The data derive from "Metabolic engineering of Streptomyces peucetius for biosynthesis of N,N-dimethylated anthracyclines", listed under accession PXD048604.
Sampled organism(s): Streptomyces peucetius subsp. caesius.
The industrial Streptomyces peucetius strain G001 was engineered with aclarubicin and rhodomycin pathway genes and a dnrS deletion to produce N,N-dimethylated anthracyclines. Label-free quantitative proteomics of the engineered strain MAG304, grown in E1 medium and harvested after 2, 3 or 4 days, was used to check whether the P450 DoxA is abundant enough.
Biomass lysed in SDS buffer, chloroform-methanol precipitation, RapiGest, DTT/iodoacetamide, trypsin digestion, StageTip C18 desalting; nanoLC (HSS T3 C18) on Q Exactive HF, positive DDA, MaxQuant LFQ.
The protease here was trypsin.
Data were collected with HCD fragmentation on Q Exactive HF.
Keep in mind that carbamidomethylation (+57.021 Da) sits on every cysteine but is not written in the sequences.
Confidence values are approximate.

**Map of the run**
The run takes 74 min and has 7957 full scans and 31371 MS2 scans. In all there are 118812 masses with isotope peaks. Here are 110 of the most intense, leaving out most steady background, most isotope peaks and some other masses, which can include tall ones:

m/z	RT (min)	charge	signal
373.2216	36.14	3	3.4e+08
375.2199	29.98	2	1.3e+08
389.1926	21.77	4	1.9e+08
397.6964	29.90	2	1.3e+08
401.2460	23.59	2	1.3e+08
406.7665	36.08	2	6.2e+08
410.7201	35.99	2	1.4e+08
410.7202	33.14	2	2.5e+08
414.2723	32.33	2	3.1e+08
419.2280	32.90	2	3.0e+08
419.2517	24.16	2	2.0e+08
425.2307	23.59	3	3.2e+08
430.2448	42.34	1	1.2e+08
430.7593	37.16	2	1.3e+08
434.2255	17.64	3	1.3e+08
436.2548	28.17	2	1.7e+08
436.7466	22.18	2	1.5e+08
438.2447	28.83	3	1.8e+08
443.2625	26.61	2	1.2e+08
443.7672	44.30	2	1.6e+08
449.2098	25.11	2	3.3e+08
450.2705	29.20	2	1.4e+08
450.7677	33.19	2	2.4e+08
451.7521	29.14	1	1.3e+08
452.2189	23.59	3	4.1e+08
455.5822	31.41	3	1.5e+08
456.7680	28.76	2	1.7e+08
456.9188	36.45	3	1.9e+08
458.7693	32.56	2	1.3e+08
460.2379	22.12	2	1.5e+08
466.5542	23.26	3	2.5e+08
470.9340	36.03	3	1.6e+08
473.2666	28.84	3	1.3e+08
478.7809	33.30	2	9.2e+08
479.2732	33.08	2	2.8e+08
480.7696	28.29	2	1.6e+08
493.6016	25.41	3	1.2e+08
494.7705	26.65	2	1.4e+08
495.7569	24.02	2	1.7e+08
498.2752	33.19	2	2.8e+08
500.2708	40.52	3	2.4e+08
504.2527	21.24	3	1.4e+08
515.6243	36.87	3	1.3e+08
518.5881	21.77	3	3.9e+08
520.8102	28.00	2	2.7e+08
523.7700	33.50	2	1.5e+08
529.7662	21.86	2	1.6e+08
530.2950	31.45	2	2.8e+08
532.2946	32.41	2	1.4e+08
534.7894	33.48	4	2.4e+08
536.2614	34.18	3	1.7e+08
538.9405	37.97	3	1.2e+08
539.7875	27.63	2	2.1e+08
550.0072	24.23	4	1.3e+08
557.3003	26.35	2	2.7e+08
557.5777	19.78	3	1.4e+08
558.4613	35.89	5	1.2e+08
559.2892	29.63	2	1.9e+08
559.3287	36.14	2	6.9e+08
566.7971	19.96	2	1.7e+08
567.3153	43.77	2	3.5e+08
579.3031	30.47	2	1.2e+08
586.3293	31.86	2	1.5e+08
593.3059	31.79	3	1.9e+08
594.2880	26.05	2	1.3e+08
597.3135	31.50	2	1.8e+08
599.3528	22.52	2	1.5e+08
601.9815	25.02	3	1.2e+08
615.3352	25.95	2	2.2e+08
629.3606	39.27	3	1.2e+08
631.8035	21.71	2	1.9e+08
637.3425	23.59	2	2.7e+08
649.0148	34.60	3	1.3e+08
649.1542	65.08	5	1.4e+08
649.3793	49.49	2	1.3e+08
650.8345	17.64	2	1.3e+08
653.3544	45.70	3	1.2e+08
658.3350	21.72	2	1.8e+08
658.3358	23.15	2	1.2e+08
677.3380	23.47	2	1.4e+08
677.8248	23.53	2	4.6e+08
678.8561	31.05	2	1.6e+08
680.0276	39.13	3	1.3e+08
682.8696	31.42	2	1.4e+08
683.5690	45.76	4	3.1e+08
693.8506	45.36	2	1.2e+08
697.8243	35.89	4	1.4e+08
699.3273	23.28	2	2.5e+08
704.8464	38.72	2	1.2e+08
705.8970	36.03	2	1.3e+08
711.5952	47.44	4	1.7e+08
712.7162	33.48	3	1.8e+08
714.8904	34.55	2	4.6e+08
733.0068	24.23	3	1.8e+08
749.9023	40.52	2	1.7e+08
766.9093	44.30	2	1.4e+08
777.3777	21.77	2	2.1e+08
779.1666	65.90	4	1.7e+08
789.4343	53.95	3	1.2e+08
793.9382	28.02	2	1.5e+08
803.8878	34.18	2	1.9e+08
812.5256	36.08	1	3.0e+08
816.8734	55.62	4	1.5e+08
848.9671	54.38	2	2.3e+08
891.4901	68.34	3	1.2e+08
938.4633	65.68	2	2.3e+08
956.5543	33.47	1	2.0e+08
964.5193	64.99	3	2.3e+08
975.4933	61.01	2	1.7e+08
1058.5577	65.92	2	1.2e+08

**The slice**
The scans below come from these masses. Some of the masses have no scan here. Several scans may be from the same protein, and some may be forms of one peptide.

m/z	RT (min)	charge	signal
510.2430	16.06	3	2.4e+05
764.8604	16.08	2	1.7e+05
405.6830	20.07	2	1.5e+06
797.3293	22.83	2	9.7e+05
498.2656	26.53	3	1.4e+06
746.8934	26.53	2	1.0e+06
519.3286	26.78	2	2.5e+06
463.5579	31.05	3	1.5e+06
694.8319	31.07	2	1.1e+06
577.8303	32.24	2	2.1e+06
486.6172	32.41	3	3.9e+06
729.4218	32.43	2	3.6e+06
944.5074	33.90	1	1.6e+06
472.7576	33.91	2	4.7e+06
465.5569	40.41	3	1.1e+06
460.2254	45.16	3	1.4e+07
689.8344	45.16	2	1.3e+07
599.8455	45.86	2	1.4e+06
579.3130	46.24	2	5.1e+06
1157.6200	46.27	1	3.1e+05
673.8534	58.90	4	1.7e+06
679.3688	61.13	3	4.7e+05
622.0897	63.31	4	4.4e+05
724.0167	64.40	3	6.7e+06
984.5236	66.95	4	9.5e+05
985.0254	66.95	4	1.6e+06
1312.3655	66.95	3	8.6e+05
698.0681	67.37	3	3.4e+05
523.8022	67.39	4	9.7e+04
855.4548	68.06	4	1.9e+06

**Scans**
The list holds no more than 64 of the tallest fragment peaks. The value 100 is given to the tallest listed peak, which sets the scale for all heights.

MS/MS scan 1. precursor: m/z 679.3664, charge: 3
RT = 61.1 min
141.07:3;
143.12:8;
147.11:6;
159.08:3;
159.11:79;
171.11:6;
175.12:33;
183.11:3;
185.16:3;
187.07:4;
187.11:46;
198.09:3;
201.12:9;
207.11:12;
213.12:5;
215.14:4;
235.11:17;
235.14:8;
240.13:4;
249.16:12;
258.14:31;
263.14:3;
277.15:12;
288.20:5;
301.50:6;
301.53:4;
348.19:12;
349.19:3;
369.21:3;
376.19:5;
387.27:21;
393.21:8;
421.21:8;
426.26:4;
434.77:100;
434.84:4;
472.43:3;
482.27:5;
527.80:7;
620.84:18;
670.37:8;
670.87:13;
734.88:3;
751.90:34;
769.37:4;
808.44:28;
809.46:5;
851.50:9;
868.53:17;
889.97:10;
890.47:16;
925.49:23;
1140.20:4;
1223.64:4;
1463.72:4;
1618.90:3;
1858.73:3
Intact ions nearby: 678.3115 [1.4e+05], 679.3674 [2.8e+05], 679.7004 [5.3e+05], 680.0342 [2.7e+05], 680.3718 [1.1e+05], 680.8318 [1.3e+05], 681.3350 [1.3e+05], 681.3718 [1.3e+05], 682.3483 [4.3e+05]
Ion assignments: internal VA-CO = 143.12; internal GE-CO = 159.08; a2+ = 159.11; internal VA = 171.11; y1+ = 175.12; internal GE = 187.07; b2+ = 187.11; internal AY-CO = 207.11; internal AY = 235.11; internal YV-CO = 235.14; b3-H2O+ = 240.13; internal YL-CO = 249.16; b3+ = 258.14; internal YV = 263.14; internal YL = 277.15; y2+ = 288.20; internal AYL = 348.19; y3+ = 387.27; a4+ = 393.21; b4+ = 421.21; y7-NH3++ = 426.26; y7++ = 434.77; internal DPLR = 482.27; y9++ = 527.80; y11++ = 620.84; y12++ = 670.37; y13++ = 751.90; y14++ = 808.44; y7-NH3+ = 851.50; y7+ = 868.53; y15++ = 889.97; y15++ isotope = 890.47; y11-NH3+ = 1223.64
Likeliest peptide: SVAYLYVGEADPLRDVLR [0.99]

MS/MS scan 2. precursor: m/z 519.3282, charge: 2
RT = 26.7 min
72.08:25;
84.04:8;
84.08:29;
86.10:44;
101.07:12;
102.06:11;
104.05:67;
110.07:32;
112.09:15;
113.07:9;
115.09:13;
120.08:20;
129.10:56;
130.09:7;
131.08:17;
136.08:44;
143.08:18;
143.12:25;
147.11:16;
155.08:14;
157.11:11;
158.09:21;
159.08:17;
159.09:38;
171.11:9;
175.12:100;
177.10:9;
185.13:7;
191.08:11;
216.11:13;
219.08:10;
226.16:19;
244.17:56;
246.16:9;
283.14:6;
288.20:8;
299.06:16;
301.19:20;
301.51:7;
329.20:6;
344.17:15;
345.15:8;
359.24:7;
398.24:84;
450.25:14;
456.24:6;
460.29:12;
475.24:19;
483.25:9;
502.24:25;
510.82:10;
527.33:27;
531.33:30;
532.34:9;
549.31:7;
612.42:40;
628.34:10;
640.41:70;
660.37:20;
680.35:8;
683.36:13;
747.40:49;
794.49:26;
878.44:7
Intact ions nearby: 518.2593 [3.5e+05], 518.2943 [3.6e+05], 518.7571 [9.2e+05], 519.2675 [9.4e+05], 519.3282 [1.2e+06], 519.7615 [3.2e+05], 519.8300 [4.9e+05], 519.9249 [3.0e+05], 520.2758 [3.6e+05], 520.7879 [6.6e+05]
Ion assignments: Imm-V = 72.08; Imm-K-NH3 = 84.08; Imm-L/I = 86.10; Imm-R-NH3 = 112.09; y1-H2O+ = 129.10; y1-NH3+ = 130.09; y1+ = 147.11; y2-H2O+ = 226.16; y2+ = 244.17; y3+ = 301.19; y4+ = 398.24; precursor-NH3++ = 510.82; b5+ = 527.33; a6+ = 612.42; b6+ = 640.41; b8+ = 794.49
Likeliest peptide: RVVTAIPGPK [0.99]
Probably mixed in: ASMSEATLAR (2+, m/z 518.76): b2+ = 159.08; y1+ = 175.12; y2+ = 246.16; y3+ = 359.24; y4+ = 460.29; y5+ = 531.33; y6+ = 660.37; y7+ = 747.40; y8+ = 878.44

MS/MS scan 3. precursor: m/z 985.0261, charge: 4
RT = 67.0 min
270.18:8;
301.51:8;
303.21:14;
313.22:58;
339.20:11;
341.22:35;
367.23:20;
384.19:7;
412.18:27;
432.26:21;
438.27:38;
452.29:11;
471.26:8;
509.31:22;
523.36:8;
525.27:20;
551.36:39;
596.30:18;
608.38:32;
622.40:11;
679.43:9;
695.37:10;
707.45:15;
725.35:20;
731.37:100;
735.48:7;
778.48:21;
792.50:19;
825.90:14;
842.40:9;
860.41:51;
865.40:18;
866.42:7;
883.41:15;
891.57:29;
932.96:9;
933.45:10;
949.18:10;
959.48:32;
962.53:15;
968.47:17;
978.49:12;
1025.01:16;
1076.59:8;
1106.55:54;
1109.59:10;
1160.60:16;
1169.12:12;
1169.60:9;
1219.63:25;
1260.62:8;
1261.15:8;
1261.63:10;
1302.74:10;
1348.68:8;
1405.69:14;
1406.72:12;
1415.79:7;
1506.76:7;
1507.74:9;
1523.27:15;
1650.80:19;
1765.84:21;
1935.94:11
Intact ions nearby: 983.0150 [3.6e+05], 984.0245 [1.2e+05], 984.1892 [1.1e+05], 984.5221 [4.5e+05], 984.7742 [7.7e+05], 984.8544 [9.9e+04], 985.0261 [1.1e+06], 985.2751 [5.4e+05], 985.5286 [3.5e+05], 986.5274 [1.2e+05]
Ion assignments: internal LGV = 270.18; y2+ = 303.21; a4+ = 313.22; internal ALPG = 339.20; b4+ = 341.22; internal LGVP = 367.23; internal PGAGE = 412.18; y3+ = 432.26; b5+ = 438.27; b6+ = 509.31; internal PGAGEI = 525.27; internal PAVVAL = 551.36; b7+ = 608.38; b8+ = 707.45; y6+ = 731.37; b9+ = 778.48; y15++ = 825.90; y7-H2O+ = 842.40; y7+ = 860.41; y16++ = 883.41; b10+ = 891.57; y17++ = 932.96; y8+ = 959.48; y18++ = 968.47; y19++ = 1025.01; y9+ = 1106.55; y22++ = 1160.60; y10+ = 1219.63; y24++ = 1260.62; b15+ = 1302.74; y11+ = 1348.68; y12+ = 1405.69; y13+ = 1506.76; y15+ = 1650.80; y16+ = 1765.84; y18+ = 1935.94
Likeliest peptide: ALGVPAVVALPGAGEIAEGTLIAVDGSTGEIFVEPSDEKR as its M+2 isotope [0.99]
Source protein: Phosphoenolpyruvate-protein phosphotransferase (ptsP, A0ABY6I2E0)

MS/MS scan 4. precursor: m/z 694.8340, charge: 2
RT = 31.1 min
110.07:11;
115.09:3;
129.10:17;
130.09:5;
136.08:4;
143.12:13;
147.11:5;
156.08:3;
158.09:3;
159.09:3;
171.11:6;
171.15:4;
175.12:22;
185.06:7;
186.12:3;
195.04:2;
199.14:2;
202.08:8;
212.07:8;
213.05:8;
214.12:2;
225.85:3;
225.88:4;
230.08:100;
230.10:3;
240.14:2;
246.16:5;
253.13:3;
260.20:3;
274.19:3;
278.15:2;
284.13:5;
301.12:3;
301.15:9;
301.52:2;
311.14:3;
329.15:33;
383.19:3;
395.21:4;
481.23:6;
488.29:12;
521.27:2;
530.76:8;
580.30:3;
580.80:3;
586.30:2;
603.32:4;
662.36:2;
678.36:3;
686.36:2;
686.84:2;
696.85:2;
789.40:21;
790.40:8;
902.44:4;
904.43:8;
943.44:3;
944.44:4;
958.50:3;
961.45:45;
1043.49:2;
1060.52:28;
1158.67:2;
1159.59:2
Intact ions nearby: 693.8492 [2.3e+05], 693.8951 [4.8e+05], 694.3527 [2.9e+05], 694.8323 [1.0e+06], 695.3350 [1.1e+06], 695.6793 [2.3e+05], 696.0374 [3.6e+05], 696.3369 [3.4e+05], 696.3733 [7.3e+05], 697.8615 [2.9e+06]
Ion assignments: y1-NH3+ = 158.09; Imm-W = 159.09; internal VV-CO = 171.15; y1+ = 175.12; internal NV-CO = 186.12; internal VV = 199.14; a2+ = 202.08; b2-H2O+ = 212.07; b2-NH3+ = 213.05; internal NV = 214.12; b2+ = 230.08; y2+ = 246.16; a3+ = 301.15; b3-H2O+ = 311.14; b3+ = 329.15; y6++ = 395.21; y8++ = 481.23; y4+ = 488.29; y9++ = 530.76; y10++ = 580.30; y10++ isotope = 580.80; y5-NH3+ = 586.30; y5+ = 603.32; y6+ = 789.40; y7+ = 904.43; y8-H2O+ = 943.44; y8+ = 961.45; y9-NH3+ = 1043.49; y9+ = 1060.52; y10+ = 1159.59
Likeliest peptide: DNVVGDWDNKAR [0.99]

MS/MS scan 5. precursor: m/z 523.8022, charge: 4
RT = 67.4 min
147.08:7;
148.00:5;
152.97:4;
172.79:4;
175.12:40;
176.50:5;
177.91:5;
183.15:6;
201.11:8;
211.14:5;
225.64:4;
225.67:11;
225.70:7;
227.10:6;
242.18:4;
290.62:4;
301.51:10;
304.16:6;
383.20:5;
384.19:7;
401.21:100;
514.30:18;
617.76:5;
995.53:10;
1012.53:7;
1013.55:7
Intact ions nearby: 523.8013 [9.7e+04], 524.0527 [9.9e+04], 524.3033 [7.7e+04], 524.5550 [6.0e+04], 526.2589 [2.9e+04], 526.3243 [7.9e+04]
Ion assignments: y1+ = 175.12; internal LP-CO = 183.15; y3++ = 201.11; internal LP = 211.14; internal PE = 227.10; b2+ = 242.18; y2+ = 304.16; y3-H2O+ = 383.20; y3-NH3+ = 384.19; y3+ = 401.21; y4+ = 514.30; b9+ = 995.53
Likeliest peptide: KLSGFDTVFKALSALLPER [0.90]

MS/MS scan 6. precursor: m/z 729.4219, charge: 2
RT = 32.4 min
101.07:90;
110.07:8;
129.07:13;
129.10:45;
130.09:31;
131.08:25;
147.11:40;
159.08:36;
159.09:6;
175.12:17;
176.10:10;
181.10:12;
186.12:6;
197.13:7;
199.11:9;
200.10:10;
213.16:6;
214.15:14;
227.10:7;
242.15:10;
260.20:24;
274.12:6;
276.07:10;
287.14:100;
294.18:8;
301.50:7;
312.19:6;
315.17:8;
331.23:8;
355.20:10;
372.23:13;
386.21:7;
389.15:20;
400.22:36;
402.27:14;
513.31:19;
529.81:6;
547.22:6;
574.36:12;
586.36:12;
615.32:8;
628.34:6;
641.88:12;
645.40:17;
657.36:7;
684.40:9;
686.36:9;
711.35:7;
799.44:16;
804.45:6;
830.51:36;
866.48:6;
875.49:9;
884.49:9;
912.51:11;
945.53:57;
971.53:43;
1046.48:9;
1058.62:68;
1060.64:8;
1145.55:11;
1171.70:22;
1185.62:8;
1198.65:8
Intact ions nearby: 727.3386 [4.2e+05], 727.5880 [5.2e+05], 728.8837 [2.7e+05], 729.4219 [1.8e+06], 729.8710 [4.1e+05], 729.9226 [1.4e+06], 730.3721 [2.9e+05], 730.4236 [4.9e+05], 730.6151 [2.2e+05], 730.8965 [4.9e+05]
Ion assignments: Imm-Q = 101.07; y1-H2O+ = 129.10; y1-NH3+ = 130.09; a2+ = 131.08; y1+ = 147.11; b2+ = 159.08; internal GK = 186.12; internal AQ = 200.10; internal QI-CO = 214.15; internal QI = 242.15; y2+ = 260.20; b3+ = 287.14; internal ATAA = 315.17; y3+ = 331.23; a4+ = 372.23; b4+ = 400.22; y4+ = 402.27; b5+ = 513.31; y11++ = 529.81; y6+ = 574.36; y12++ = 586.36; b6+ = 628.34; y13-NH3++ = 641.88; y7+ = 645.40; y9+ = 830.51; b9-H2O+ = 866.48; b9+ = 884.49; y10+ = 945.53; y11+ = 1058.62; y12+ = 1171.70; b13+ = 1198.65
Likeliest peptide: SAQILDGKATAAAIK [0.99]

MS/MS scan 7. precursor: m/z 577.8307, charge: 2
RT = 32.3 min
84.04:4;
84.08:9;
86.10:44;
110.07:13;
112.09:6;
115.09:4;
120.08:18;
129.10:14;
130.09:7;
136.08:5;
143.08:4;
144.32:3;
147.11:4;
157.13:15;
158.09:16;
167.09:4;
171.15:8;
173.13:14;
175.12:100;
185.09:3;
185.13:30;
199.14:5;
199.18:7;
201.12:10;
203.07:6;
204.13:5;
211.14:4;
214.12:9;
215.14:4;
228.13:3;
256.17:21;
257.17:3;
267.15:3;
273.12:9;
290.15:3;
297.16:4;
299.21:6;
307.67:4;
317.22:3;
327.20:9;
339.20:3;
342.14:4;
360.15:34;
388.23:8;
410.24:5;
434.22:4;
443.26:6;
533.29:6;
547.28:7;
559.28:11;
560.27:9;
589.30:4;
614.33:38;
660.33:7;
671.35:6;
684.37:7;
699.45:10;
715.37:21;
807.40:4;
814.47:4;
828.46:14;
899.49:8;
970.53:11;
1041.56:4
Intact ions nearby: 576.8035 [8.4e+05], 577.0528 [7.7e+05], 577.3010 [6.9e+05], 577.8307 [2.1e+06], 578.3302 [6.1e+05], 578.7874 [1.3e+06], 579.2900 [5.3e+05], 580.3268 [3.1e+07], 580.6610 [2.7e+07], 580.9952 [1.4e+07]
Ion assignments: Imm-E-H2O = 84.04; Imm-L/I = 86.10; Imm-R-NH3 = 112.09; internal AA-CO = 115.09; internal AA = 143.08; a2+ = 157.13; y1-NH3+ = 158.09; y1+ = 175.12; b2+ = 185.13; internal AAA = 214.12; internal LT = 215.14; b3+ = 256.17; a4+ = 299.21; y6++ = 307.67; b4+ = 327.20; y4+ = 388.23; y6+ = 614.33; y7+ = 715.37; y8+ = 828.46; y9+ = 899.49; y10+ = 970.53; y11+ = 1041.56
Likeliest peptide: IAAALTPEAAAR [0.99]
Source protein: Glycosyltransferase family 4 protein (OGH68_09350, A0ABY6I6S5)

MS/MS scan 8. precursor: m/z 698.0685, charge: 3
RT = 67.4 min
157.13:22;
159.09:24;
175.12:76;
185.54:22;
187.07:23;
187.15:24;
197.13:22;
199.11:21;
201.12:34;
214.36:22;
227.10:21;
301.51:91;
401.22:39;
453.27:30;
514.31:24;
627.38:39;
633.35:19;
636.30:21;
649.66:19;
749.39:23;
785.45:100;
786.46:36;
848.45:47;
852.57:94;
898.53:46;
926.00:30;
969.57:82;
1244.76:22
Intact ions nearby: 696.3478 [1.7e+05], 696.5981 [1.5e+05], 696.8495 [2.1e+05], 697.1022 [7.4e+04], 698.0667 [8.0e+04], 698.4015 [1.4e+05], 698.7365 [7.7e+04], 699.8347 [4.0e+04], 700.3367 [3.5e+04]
The same neutral mass as scan 5, in a different charge state and at about the same time. The peaks in common include that scan's y1+, y3+ and y4+.
Ion assignments: y1+ = 175.12; internal PE-CO = 199.11; internal LS = 201.12; internal PE = 227.10; y3+ = 401.22; internal LLPE = 453.27; y4+ = 514.31; y5+ = 627.38; b7+ = 749.39; y7+ = 785.45; b8+ = 848.45; y8+ = 898.53; y17++ = 926.00; y9+ = 969.57; y11+ = 1244.76
Likeliest peptide: KLSGFDTVFKALSALLPER [0.99]

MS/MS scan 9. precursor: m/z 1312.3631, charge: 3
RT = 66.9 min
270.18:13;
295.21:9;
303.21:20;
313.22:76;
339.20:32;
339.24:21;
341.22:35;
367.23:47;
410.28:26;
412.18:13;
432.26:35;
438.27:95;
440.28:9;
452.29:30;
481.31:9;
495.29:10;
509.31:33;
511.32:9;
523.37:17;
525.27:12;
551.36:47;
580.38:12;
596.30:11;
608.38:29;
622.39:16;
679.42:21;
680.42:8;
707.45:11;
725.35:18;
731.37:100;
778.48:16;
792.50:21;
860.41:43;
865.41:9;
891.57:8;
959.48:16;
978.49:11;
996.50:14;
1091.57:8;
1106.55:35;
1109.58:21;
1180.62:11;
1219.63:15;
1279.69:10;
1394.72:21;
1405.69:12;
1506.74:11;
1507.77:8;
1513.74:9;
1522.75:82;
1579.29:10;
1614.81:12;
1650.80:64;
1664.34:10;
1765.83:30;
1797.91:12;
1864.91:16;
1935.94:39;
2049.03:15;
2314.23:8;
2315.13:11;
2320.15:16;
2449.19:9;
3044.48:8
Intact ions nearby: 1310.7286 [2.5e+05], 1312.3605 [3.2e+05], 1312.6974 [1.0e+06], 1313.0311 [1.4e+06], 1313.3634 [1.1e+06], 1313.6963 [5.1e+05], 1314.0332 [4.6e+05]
Ion assignments: internal LGV = 270.18; y2+ = 303.21; a4+ = 313.22; internal ALPG = 339.20; b4+ = 341.22; internal LGVP = 367.23; internal PGAGE = 412.18; y3+ = 432.26; b5+ = 438.27; a6+ = 481.31; b6+ = 509.31; internal PGAGEI = 525.27; internal PAVVAL = 551.36; a7+ = 580.38; b7+ = 608.38; b8+ = 707.45; y6+ = 731.37; b9+ = 778.48; y7+ = 860.41; b10+ = 891.57; y8+ = 959.48; y9+ = 1106.55; y10+ = 1219.63; y12+ = 1405.69; y13+ = 1506.74; y30-H2O++ = 1513.74; y30++ = 1522.75; y31++ = 1579.29; y32++ = 1614.81; y15+ = 1650.80; y33++ = 1664.34; y16+ = 1765.83; y17+ = 1864.91; y18+ = 1935.94; y19+ = 2049.03; y22+ = 2320.15; y23+ = 2449.19
Likeliest peptide: ALGVPAVVALPGAGEIAEGTLIAVDGSTGEIFVEPSDEKR [0.99]
Source protein: Phosphoenolpyruvate-protein phosphotransferase (ptsP, A0ABY6I2E0)

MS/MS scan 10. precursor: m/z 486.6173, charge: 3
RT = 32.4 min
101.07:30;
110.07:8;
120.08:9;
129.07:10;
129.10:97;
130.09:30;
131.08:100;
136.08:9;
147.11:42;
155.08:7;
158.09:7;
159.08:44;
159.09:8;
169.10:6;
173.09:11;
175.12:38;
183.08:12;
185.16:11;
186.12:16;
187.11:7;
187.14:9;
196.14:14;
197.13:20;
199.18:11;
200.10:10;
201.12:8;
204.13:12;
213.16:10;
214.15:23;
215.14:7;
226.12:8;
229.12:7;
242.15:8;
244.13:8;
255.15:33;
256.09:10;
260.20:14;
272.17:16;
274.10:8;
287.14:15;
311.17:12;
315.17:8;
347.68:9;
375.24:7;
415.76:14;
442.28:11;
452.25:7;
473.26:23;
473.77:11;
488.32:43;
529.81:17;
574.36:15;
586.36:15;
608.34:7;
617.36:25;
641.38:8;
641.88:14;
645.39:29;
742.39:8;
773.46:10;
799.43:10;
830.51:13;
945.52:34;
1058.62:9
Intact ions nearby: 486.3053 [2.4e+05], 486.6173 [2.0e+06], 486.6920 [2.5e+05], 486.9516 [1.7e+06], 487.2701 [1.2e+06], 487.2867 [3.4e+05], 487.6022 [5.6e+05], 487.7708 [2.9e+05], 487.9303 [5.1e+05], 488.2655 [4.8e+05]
The same neutral mass as scan 6, at another charge and at about the same time. Recurring here: scan 6's y1+, y2+, y6+, y7+, y9+, y11+, y11++ and y12++.
Ion assignments: Imm-Q = 101.07; y1-H2O+ = 129.10; y1-NH3+ = 130.09; a2+ = 131.08; y1+ = 147.11; b2+ = 159.08; internal ATA-H2O = 226.12; internal ATA = 244.13; y2+ = 260.20; b3+ = 287.14; internal ATAA = 315.17; y9++ = 415.76; y11++ = 529.81; y6+ = 574.36; y12++ = 586.36; y13-H2O++ = 641.38; y13-NH3++ = 641.88; y7+ = 645.39; y9+ = 830.51; y11+ = 1058.62
Likeliest peptide: SAQILDGKATAAAIK [0.99]

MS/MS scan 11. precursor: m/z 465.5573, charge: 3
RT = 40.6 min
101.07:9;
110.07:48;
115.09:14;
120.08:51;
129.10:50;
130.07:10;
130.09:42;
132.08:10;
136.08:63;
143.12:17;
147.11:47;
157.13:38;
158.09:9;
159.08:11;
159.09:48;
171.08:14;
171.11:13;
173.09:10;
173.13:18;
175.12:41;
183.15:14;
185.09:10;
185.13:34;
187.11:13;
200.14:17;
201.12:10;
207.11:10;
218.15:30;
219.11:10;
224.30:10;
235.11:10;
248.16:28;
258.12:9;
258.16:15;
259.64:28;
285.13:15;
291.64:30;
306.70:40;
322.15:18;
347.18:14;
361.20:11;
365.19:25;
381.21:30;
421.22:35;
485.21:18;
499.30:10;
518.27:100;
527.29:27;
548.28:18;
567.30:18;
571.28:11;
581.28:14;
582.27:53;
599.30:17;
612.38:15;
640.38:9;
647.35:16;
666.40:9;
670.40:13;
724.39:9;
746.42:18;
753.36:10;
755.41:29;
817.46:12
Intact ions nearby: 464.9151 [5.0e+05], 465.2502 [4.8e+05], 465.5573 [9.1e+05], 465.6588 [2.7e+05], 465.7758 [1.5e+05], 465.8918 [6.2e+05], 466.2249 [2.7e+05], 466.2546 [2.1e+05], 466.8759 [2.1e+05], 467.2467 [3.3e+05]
Ion assignments: Imm-H = 110.07; Imm-F = 120.08; Imm-Y = 136.08; y1-NH3+ = 158.09; y1+ = 175.12; a2+ = 200.14; y2-CH4SO+ = 258.16; y4-CH4SO++ = 259.64; y4++ = 291.64; y2+ = 322.15; b3-H2O+ = 347.18; b3+ = 365.19; y3+ = 485.21; y4-CH4SO+ = 518.27; b5-H2O+ = 581.28; y4+ = 582.27; b5+ = 599.30
Likeliest peptide: NLHFSVDPYM[Oxidation]R [0.99]
Probably mixed in: ALREGLDAWYAK (3+, m/z 464.92): y1+ = 147.11; b2+ = 185.13; y2+ = 218.15; y3+ = 381.21; b5+ = 527.29; y4+ = 567.30; b6+ = 640.38; y6+ = 753.36; b7+ = 755.41

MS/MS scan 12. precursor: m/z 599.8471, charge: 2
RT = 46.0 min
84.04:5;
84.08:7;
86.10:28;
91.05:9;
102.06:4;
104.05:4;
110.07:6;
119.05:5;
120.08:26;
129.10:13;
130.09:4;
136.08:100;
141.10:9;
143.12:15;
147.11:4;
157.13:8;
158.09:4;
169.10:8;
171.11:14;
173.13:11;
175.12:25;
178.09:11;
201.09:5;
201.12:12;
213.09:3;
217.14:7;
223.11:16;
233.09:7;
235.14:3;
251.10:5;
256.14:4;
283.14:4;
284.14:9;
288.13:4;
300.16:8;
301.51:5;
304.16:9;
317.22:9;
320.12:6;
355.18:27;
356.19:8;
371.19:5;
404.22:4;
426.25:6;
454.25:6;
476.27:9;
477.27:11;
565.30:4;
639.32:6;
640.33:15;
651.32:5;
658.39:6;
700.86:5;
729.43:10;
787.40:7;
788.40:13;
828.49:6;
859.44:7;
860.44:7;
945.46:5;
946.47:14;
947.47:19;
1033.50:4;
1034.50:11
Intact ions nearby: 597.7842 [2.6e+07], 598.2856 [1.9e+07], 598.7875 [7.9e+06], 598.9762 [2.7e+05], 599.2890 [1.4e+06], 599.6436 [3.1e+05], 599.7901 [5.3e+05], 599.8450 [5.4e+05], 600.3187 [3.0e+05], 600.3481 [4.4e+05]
Ion assignments: Imm-E-H2O = 84.04; Imm-L/I = 86.10; Imm-E = 102.06; a2+ = 143.12; y1-NH3+ = 158.09; b2+ = 171.11; y1+ = 175.12; b3+ = 300.16; b4+ = 371.19; y6+ = 658.39; y7+ = 729.43; y8+ = 828.49
Likeliest peptide: AVEAVAADLIAR [0.99]
Source protein: Phosphoenolpyruvate-protein phosphotransferase (ptsP, A0ABY6I2E0)

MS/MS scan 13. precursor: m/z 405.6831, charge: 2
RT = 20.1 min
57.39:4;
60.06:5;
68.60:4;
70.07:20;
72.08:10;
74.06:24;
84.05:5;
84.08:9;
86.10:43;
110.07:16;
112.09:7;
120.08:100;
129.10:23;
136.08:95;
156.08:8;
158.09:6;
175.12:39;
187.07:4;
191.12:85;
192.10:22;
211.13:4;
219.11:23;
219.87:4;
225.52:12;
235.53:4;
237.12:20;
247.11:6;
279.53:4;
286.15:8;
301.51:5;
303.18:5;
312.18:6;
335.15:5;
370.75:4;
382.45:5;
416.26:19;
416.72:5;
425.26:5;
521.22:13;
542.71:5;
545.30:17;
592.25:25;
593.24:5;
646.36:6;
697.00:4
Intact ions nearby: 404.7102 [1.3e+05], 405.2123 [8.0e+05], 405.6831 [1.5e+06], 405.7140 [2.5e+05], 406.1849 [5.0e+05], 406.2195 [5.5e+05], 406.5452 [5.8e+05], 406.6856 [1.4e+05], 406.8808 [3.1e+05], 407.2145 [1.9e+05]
Ion assignments: Imm-R-NH3 = 112.09; Imm-F = 120.08; y1-NH3+ = 158.09; y1+ = 175.12; a2+ = 191.12; b2+ = 219.11; y2+ = 335.15; y4+ = 521.22; y5+ = 592.25
Likeliest peptide: AFADACR [0.98]
Source protein: Phosphoenolpyruvate-protein phosphotransferase (ptsP, A0ABY6I2E0)

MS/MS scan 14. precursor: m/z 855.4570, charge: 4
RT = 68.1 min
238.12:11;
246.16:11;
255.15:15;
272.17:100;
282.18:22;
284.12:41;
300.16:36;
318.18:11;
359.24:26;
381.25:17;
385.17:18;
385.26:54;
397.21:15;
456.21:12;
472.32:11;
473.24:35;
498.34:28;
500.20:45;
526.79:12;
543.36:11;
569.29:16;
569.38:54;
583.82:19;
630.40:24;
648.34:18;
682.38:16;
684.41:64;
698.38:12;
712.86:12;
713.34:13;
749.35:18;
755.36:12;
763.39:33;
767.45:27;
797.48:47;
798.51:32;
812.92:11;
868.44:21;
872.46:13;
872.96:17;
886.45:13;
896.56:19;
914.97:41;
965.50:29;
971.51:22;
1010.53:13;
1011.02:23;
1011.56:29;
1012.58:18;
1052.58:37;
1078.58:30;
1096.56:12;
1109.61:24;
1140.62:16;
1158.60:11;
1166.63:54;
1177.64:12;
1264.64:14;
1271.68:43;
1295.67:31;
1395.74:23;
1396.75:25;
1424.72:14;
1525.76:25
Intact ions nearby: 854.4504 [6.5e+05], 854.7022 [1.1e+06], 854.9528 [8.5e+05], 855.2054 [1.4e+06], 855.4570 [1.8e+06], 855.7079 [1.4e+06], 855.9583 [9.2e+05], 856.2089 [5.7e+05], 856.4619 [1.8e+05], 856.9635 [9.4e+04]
Ion assignments: y2+ = 246.16; internal LAP = 282.18; internal PAD = 284.12; b3+ = 300.16; internal LGF = 318.18; y3+ = 359.24; internal PALV = 381.25; internal PADT = 385.17; b4+ = 397.21; internal PADTA = 456.21; y4+ = 472.32; y10++ = 526.79; y5+ = 543.36; y12++ = 583.82; y6+ = 630.40; y13++ = 648.34; y14++ = 712.86; b8+ = 755.36; y15++ = 763.39; y7+ = 767.45; y16++ = 812.92; b9+ = 868.44; y17++ = 886.45; y18++ = 914.97; y19++ = 971.51; y10+ = 1052.58; b11+ = 1096.56; y11+ = 1109.61; y12+ = 1166.63; b13+ = 1264.64; y13+ = 1295.67; y14+ = 1424.72; y15+ = 1525.76
Likeliest peptide: DLAPADTALLDPALVLGFVTEEGGPTSHSAILAR as its M+1 isotope [0.99]
Source protein: Phosphoenolpyruvate-protein phosphotransferase (ptsP, A0ABY6I2E0)

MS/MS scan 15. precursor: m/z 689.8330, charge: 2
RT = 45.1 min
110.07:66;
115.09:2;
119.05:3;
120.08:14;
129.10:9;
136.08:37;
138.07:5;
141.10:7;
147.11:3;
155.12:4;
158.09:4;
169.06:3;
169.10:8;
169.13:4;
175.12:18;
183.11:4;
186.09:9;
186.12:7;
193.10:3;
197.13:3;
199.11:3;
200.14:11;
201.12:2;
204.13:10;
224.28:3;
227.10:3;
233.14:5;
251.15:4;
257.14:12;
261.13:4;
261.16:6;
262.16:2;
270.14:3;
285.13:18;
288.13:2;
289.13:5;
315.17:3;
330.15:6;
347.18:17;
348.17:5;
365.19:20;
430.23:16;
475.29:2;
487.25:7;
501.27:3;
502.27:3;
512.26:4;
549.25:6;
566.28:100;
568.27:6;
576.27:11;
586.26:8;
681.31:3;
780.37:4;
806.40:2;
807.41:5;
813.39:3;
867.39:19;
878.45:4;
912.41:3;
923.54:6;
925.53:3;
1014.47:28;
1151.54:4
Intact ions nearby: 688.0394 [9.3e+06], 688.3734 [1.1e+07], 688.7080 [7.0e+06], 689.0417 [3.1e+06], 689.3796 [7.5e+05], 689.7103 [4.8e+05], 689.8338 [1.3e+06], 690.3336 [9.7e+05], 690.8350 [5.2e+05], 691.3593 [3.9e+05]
Against scan 11, this peptide measures about 16.00 Da lighter. Recurring here: that scan's b3+ and y1+. Shifted by that mass: that scan's y4+ to 566.28.
Ion assignments: Imm-H = 110.07; Imm-F = 120.08; Imm-Y = 136.08; y1-NH3+ = 158.09; y1+ = 175.12; a2+ = 200.14; internal LH = 251.15; internal HF-CO = 257.14; internal HF = 285.13; y2-NH3+ = 289.13; b3-H2O+ = 347.18; b3-NH3+ = 348.17; b3+ = 365.19; b4+ = 512.26; y4-NH3+ = 549.25; y4+ = 566.28; y9++ = 576.27; y5+ = 681.31; y6+ = 780.37; b7+ = 813.39; y7+ = 867.39; y8+ = 1014.47; y9+ = 1151.54
Likeliest peptide: NLHFSVDPYMR [0.99]

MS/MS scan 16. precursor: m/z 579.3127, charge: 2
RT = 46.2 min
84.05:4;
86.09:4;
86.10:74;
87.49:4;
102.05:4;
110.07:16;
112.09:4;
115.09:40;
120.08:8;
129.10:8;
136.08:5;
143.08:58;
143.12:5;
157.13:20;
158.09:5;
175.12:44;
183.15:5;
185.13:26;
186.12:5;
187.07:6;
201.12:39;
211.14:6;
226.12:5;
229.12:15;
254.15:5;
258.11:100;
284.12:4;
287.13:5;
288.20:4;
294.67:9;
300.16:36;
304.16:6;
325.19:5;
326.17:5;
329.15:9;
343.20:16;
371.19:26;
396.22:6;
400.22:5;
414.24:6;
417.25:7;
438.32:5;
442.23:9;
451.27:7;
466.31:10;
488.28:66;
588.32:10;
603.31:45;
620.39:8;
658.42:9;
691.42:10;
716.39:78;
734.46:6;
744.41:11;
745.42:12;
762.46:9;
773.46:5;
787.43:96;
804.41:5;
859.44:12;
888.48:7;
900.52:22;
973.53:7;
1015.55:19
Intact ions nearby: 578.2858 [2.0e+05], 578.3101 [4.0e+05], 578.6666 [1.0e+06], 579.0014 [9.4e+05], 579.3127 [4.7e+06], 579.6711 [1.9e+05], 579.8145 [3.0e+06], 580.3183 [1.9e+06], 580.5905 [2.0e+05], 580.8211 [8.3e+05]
Ion assignments: Imm-E-H2O = 84.05; Imm-L/I = 86.10; Imm-E = 102.05; Imm-R-NH3 = 112.09; a2+ = 115.09; b2+ = 143.08; internal LA-CO = 157.13; y1-NH3+ = 158.09; y1+ = 175.12; internal LA = 185.13; internal AD = 187.07; internal DL-CO = 201.12; internal DL = 229.12; b3+ = 258.11; y2-NH3+ = 287.13; internal ADL = 300.16; y2+ = 304.16; a4+ = 343.20; b4+ = 371.19; y3-NH3+ = 400.22; a5+ = 414.24; y3+ = 417.25; b5+ = 442.23; y4+ = 488.28; y5+ = 603.31; y6+ = 716.39; y7+ = 787.43; y8+ = 900.52; y9+ = 1015.55
Likeliest peptide: AADLALDALER [0.99]
Probably mixed in: RLPVPGAALDGVHYLR (3+, m/z 578.67): y2+ = 288.20; y3+ = 451.27; b4+ = 466.31; y4+ = 588.32; b6+ = 620.39; b7+ = 691.42; y6+ = 744.41; b8+ = 762.46; y7+ = 859.44

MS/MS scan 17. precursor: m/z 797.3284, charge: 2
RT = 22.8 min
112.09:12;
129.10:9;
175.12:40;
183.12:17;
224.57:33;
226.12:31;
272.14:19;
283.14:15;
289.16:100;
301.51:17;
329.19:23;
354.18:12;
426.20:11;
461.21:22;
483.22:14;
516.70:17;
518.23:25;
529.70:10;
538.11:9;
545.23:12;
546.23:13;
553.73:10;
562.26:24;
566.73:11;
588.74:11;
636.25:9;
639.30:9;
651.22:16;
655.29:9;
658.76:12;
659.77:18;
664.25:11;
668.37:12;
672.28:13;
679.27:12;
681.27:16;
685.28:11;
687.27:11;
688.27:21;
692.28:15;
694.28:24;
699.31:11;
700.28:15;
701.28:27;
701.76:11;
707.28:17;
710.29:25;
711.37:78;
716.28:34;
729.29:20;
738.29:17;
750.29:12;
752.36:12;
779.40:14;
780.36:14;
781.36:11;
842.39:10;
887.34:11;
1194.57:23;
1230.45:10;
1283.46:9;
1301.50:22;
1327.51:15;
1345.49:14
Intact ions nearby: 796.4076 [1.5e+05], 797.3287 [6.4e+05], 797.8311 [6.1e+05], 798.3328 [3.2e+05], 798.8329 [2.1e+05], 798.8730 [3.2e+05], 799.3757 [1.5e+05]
Ion assignments: none
Likeliest peptide: no peptide assigned

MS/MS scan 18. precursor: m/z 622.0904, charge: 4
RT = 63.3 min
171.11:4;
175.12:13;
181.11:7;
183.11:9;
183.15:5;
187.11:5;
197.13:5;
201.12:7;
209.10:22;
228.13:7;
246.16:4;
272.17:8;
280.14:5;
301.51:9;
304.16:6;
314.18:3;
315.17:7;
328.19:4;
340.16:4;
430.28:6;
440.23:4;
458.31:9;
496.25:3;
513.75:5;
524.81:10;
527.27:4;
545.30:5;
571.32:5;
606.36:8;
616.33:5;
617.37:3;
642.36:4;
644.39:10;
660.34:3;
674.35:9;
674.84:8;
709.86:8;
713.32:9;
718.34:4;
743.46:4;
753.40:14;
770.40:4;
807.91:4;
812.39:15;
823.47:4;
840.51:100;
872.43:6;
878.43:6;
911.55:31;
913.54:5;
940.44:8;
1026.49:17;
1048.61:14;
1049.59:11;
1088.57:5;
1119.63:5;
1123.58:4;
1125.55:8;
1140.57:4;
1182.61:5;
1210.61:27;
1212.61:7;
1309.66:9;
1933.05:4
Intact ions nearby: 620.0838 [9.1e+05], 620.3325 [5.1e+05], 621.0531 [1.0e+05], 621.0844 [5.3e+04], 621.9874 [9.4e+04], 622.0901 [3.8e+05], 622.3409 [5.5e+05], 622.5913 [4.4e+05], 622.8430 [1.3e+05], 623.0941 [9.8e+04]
Ion assignments: internal AV = 171.11; y1+ = 175.12; internal AH-CO = 181.11; internal VS = 187.11; internal PV = 197.13; internal AH = 209.10; b3+ = 228.13; internal AHA = 280.14; y5-NH3++ = 314.18; internal PVWG = 440.23; y4+ = 458.31; y9++ = 524.81; y17+++ = 616.33; y5+ = 644.39; b14-H2O++ = 674.84; y6+ = 743.46; y21+++ = 753.40; y7+ = 840.51; y8+ = 911.55; b10+ = 940.44; y9+ = 1048.61; y10+ = 1119.63
Likeliest peptide: GAVSARPGEDVVDLAHAPVWGLLR [0.90]
Probably mixed in: GVGPGGQGVYLDFADALAR (3+, m/z 621.65): y2+ = 246.16; y4+ = 430.28; y5+ = 545.30; b10+ = 872.43; y8+ = 878.43

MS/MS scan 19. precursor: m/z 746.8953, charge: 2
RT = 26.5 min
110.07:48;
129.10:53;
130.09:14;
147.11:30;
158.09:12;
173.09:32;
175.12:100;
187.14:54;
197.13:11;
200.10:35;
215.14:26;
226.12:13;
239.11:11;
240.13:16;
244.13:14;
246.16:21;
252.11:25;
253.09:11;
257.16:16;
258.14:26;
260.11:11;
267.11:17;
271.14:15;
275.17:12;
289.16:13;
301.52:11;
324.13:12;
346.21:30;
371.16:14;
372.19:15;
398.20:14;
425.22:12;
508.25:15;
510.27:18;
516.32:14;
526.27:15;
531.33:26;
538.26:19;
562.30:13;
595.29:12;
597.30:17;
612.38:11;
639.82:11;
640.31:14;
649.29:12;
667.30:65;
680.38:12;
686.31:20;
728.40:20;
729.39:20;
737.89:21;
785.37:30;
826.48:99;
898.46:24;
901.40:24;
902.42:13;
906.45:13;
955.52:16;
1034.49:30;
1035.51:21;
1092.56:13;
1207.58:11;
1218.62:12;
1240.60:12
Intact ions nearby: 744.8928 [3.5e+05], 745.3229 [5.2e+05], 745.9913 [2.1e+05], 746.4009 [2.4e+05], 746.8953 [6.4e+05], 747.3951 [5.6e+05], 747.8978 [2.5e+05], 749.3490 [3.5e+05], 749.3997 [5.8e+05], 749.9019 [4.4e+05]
Ion assignments: Imm-H = 110.07; y1-H2O+ = 129.10; y1-NH3+ = 130.09; y1+ = 147.11; a2+ = 187.14; b2-H2O+ = 197.13; internal AQ = 200.10; b2+ = 215.14; internal HE-CO = 239.11; internal PAA = 240.13; internal DH = 253.09; y2-H2O+ = 257.16; y2-NH3+ = 258.14; internal HE = 267.11; internal AAAG = 271.14; y2+ = 275.17; internal ADH = 324.13; y3+ = 346.21; a5+ = 510.27; y5+ = 516.32; b5+ = 538.26; y13++ = 639.82; b6-H2O+ = 649.29; b6+ = 667.30; precursor-H2O++ = 737.89; y9+ = 826.48; y10+ = 955.52; b11+ = 1034.49; b13+ = 1218.62
Likeliest peptide: TLADHEPAAAGIAQK [0.99]

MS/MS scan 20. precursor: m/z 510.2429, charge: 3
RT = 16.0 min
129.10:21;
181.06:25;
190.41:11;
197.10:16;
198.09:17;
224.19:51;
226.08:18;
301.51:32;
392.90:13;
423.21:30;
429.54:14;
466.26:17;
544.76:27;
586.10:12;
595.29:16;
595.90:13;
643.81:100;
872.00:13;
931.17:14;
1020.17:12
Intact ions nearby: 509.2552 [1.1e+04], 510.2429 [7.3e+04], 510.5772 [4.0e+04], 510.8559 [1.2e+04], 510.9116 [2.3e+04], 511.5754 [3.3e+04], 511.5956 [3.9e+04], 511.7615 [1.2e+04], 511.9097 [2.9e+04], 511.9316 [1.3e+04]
Ion assignments: b2-NH3+ = 226.08; y7++ = 423.21; y11+++ = 429.54; y9++ = 544.76; y10++ = 595.29; y11++ = 643.81
Likeliest peptide: QNPTQDAEREQGR [0.90]
Source protein: Phosphoenolpyruvate-protein phosphotransferase (ptsP, A0ABY6I2E0)

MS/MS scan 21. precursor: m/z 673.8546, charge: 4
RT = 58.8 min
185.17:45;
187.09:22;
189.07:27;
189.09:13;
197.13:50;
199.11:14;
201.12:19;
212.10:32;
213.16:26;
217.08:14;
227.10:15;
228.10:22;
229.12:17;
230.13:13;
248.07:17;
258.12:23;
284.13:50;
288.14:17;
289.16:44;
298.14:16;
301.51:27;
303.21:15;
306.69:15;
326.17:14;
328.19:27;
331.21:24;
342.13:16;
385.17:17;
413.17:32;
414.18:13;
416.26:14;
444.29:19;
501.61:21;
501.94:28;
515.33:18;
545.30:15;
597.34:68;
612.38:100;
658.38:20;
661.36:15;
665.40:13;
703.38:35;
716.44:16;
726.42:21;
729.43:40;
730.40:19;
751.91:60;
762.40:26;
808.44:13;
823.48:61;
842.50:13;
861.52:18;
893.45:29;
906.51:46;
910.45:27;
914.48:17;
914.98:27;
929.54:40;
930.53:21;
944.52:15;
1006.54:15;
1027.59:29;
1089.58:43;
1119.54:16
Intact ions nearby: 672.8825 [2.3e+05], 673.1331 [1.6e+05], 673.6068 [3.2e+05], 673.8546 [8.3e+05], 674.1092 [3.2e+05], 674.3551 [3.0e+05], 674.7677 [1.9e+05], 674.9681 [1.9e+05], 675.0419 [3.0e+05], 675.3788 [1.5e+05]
Ion assignments: a2+ = 185.17; b2+ = 213.16; y6++ = 306.69; b3+ = 328.19; y3+ = 331.21; internal DEP = 342.13; internal TPAD = 385.17; internal PADE = 413.17; y4+ = 444.29; y5+ = 515.33; y6+ = 612.38; y7+ = 726.42; y8+ = 823.48
Likeliest peptide: VLDAGADKPLDFLTPADEPNPALGVR as its M+1 isotope [0.90]
Source protein: Phosphoenolpyruvate-protein phosphotransferase (ptsP, A0ABY6I2E0)

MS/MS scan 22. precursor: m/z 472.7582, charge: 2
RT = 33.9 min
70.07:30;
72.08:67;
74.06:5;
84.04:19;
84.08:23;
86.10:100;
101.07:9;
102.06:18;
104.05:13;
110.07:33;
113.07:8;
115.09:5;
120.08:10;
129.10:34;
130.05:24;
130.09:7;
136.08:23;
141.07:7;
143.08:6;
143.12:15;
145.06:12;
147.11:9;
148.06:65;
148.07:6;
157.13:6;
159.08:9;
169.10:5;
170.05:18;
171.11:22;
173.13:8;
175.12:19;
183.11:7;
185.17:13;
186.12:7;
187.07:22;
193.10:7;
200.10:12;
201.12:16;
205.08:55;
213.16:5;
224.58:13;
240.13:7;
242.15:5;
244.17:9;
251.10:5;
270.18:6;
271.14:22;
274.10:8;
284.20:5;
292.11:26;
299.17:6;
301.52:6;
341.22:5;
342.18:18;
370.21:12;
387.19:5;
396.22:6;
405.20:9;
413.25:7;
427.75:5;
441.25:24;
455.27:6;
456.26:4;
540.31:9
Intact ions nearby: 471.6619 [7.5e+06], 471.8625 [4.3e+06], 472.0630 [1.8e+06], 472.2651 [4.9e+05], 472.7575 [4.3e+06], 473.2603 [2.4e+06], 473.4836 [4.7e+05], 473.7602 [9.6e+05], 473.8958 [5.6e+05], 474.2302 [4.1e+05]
Ion assignments: Imm-V = 72.08; Imm-E-H2O = 84.04; Imm-L/I = 86.10; Imm-Q = 101.07; Imm-E = 102.06; internal AA-CO = 115.09; y1-H2O+ = 130.05; internal AA = 143.08; a2+ = 143.12; internal SG = 145.06; y1+ = 148.06; b2+ = 171.11; internal LS-CO = 173.13; internal LS-H2O = 183.11; internal VL-CO = 185.17; y2-H2O+ = 187.07; internal AQ = 200.10; internal LS = 201.12; y2+ = 205.08; internal VL = 213.16; b3+ = 242.15; internal AAQ = 271.14; y3-H2O+ = 274.10; internal AVL = 284.20; y3+ = 292.11; internal QAV = 299.17; internal AAQA = 342.18; b4+ = 370.21; y4-H2O+ = 387.19; y4+ = 405.20; a5+ = 413.25; b5+ = 441.25; b6+ = 540.31
Likeliest peptide: VAAQAVLSGE [0.99]
Source protein: Phosphoenolpyruvate-protein phosphotransferase (ptsP, A0ABY6I2E0)

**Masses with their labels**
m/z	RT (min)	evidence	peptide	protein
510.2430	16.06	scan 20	QNPTQDAEREQGR	ptsP
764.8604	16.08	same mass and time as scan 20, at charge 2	QNPTQDAEREQGR	ptsP
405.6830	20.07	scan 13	AFADACR	ptsP
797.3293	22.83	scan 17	unknown	-
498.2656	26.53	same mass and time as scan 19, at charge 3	TLADHEPAAAGIAQK	-
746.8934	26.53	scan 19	TLADHEPAAAGIAQK	-
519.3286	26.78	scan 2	RVVTAIPGPK	-
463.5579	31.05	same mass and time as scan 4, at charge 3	DNVVGDWDNKAR	-
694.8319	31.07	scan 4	DNVVGDWDNKAR	-
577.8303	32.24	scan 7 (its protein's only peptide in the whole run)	IAAALTPEAAAR	Glycosyltransferase family 4 protein (A0ABY6I6S5) (rests on one peptide)
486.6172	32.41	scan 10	SAQILDGKATAAAIK	-
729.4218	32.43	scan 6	SAQILDGKATAAAIK	-
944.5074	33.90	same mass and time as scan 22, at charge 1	VAAQAVLSGE	ptsP
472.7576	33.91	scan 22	VAAQAVLSGE	ptsP
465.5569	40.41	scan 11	NLHFSVDPYM[Oxidation]R	-
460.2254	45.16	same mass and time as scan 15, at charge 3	NLHFSVDPYMR	-
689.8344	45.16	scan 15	NLHFSVDPYMR	-
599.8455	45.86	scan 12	AVEAVAADLIAR	ptsP
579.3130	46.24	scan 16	AADLALDALER	-
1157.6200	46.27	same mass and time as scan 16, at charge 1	AADLALDALER	-
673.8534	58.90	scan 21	VLDAGADKPLDFLTPADEPNPALGVR as its M+1 isotope	ptsP
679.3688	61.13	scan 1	SVAYLYVGEADPLRDVLR	-
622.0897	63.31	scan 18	GAVSARPGEDVVDLAHAPVWGLLR	-
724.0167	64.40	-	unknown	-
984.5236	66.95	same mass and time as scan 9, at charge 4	ALGVPAVVALPGAGEIAEGTLIAVDGSTGEIFVEPSDEKR	ptsP
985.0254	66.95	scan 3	ALGVPAVVALPGAGEIAEGTLIAVDGSTGEIFVEPSDEKR as its M+2 isotope	ptsP
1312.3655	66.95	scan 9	ALGVPAVVALPGAGEIAEGTLIAVDGSTGEIFVEPSDEKR	ptsP
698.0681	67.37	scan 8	KLSGFDTVFKALSALLPER	-
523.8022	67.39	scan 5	KLSGFDTVFKALSALLPER	-
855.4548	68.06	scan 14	DLAPADTALLDPALVLGFVTEEGGPTSHSAILAR as its M+1 isotope	ptsP

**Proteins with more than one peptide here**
- Scans 3, 9, 12, 13, 14, 20, 21 and 22: 7 peptides of Phosphoenolpyruvate-protein phosphotransferase (ptsP, A0ABY6I2E0). These scans cover residues 33-45, 49-60, 159-232, 326-351, 396-402 and 547-556 of its 556 residues.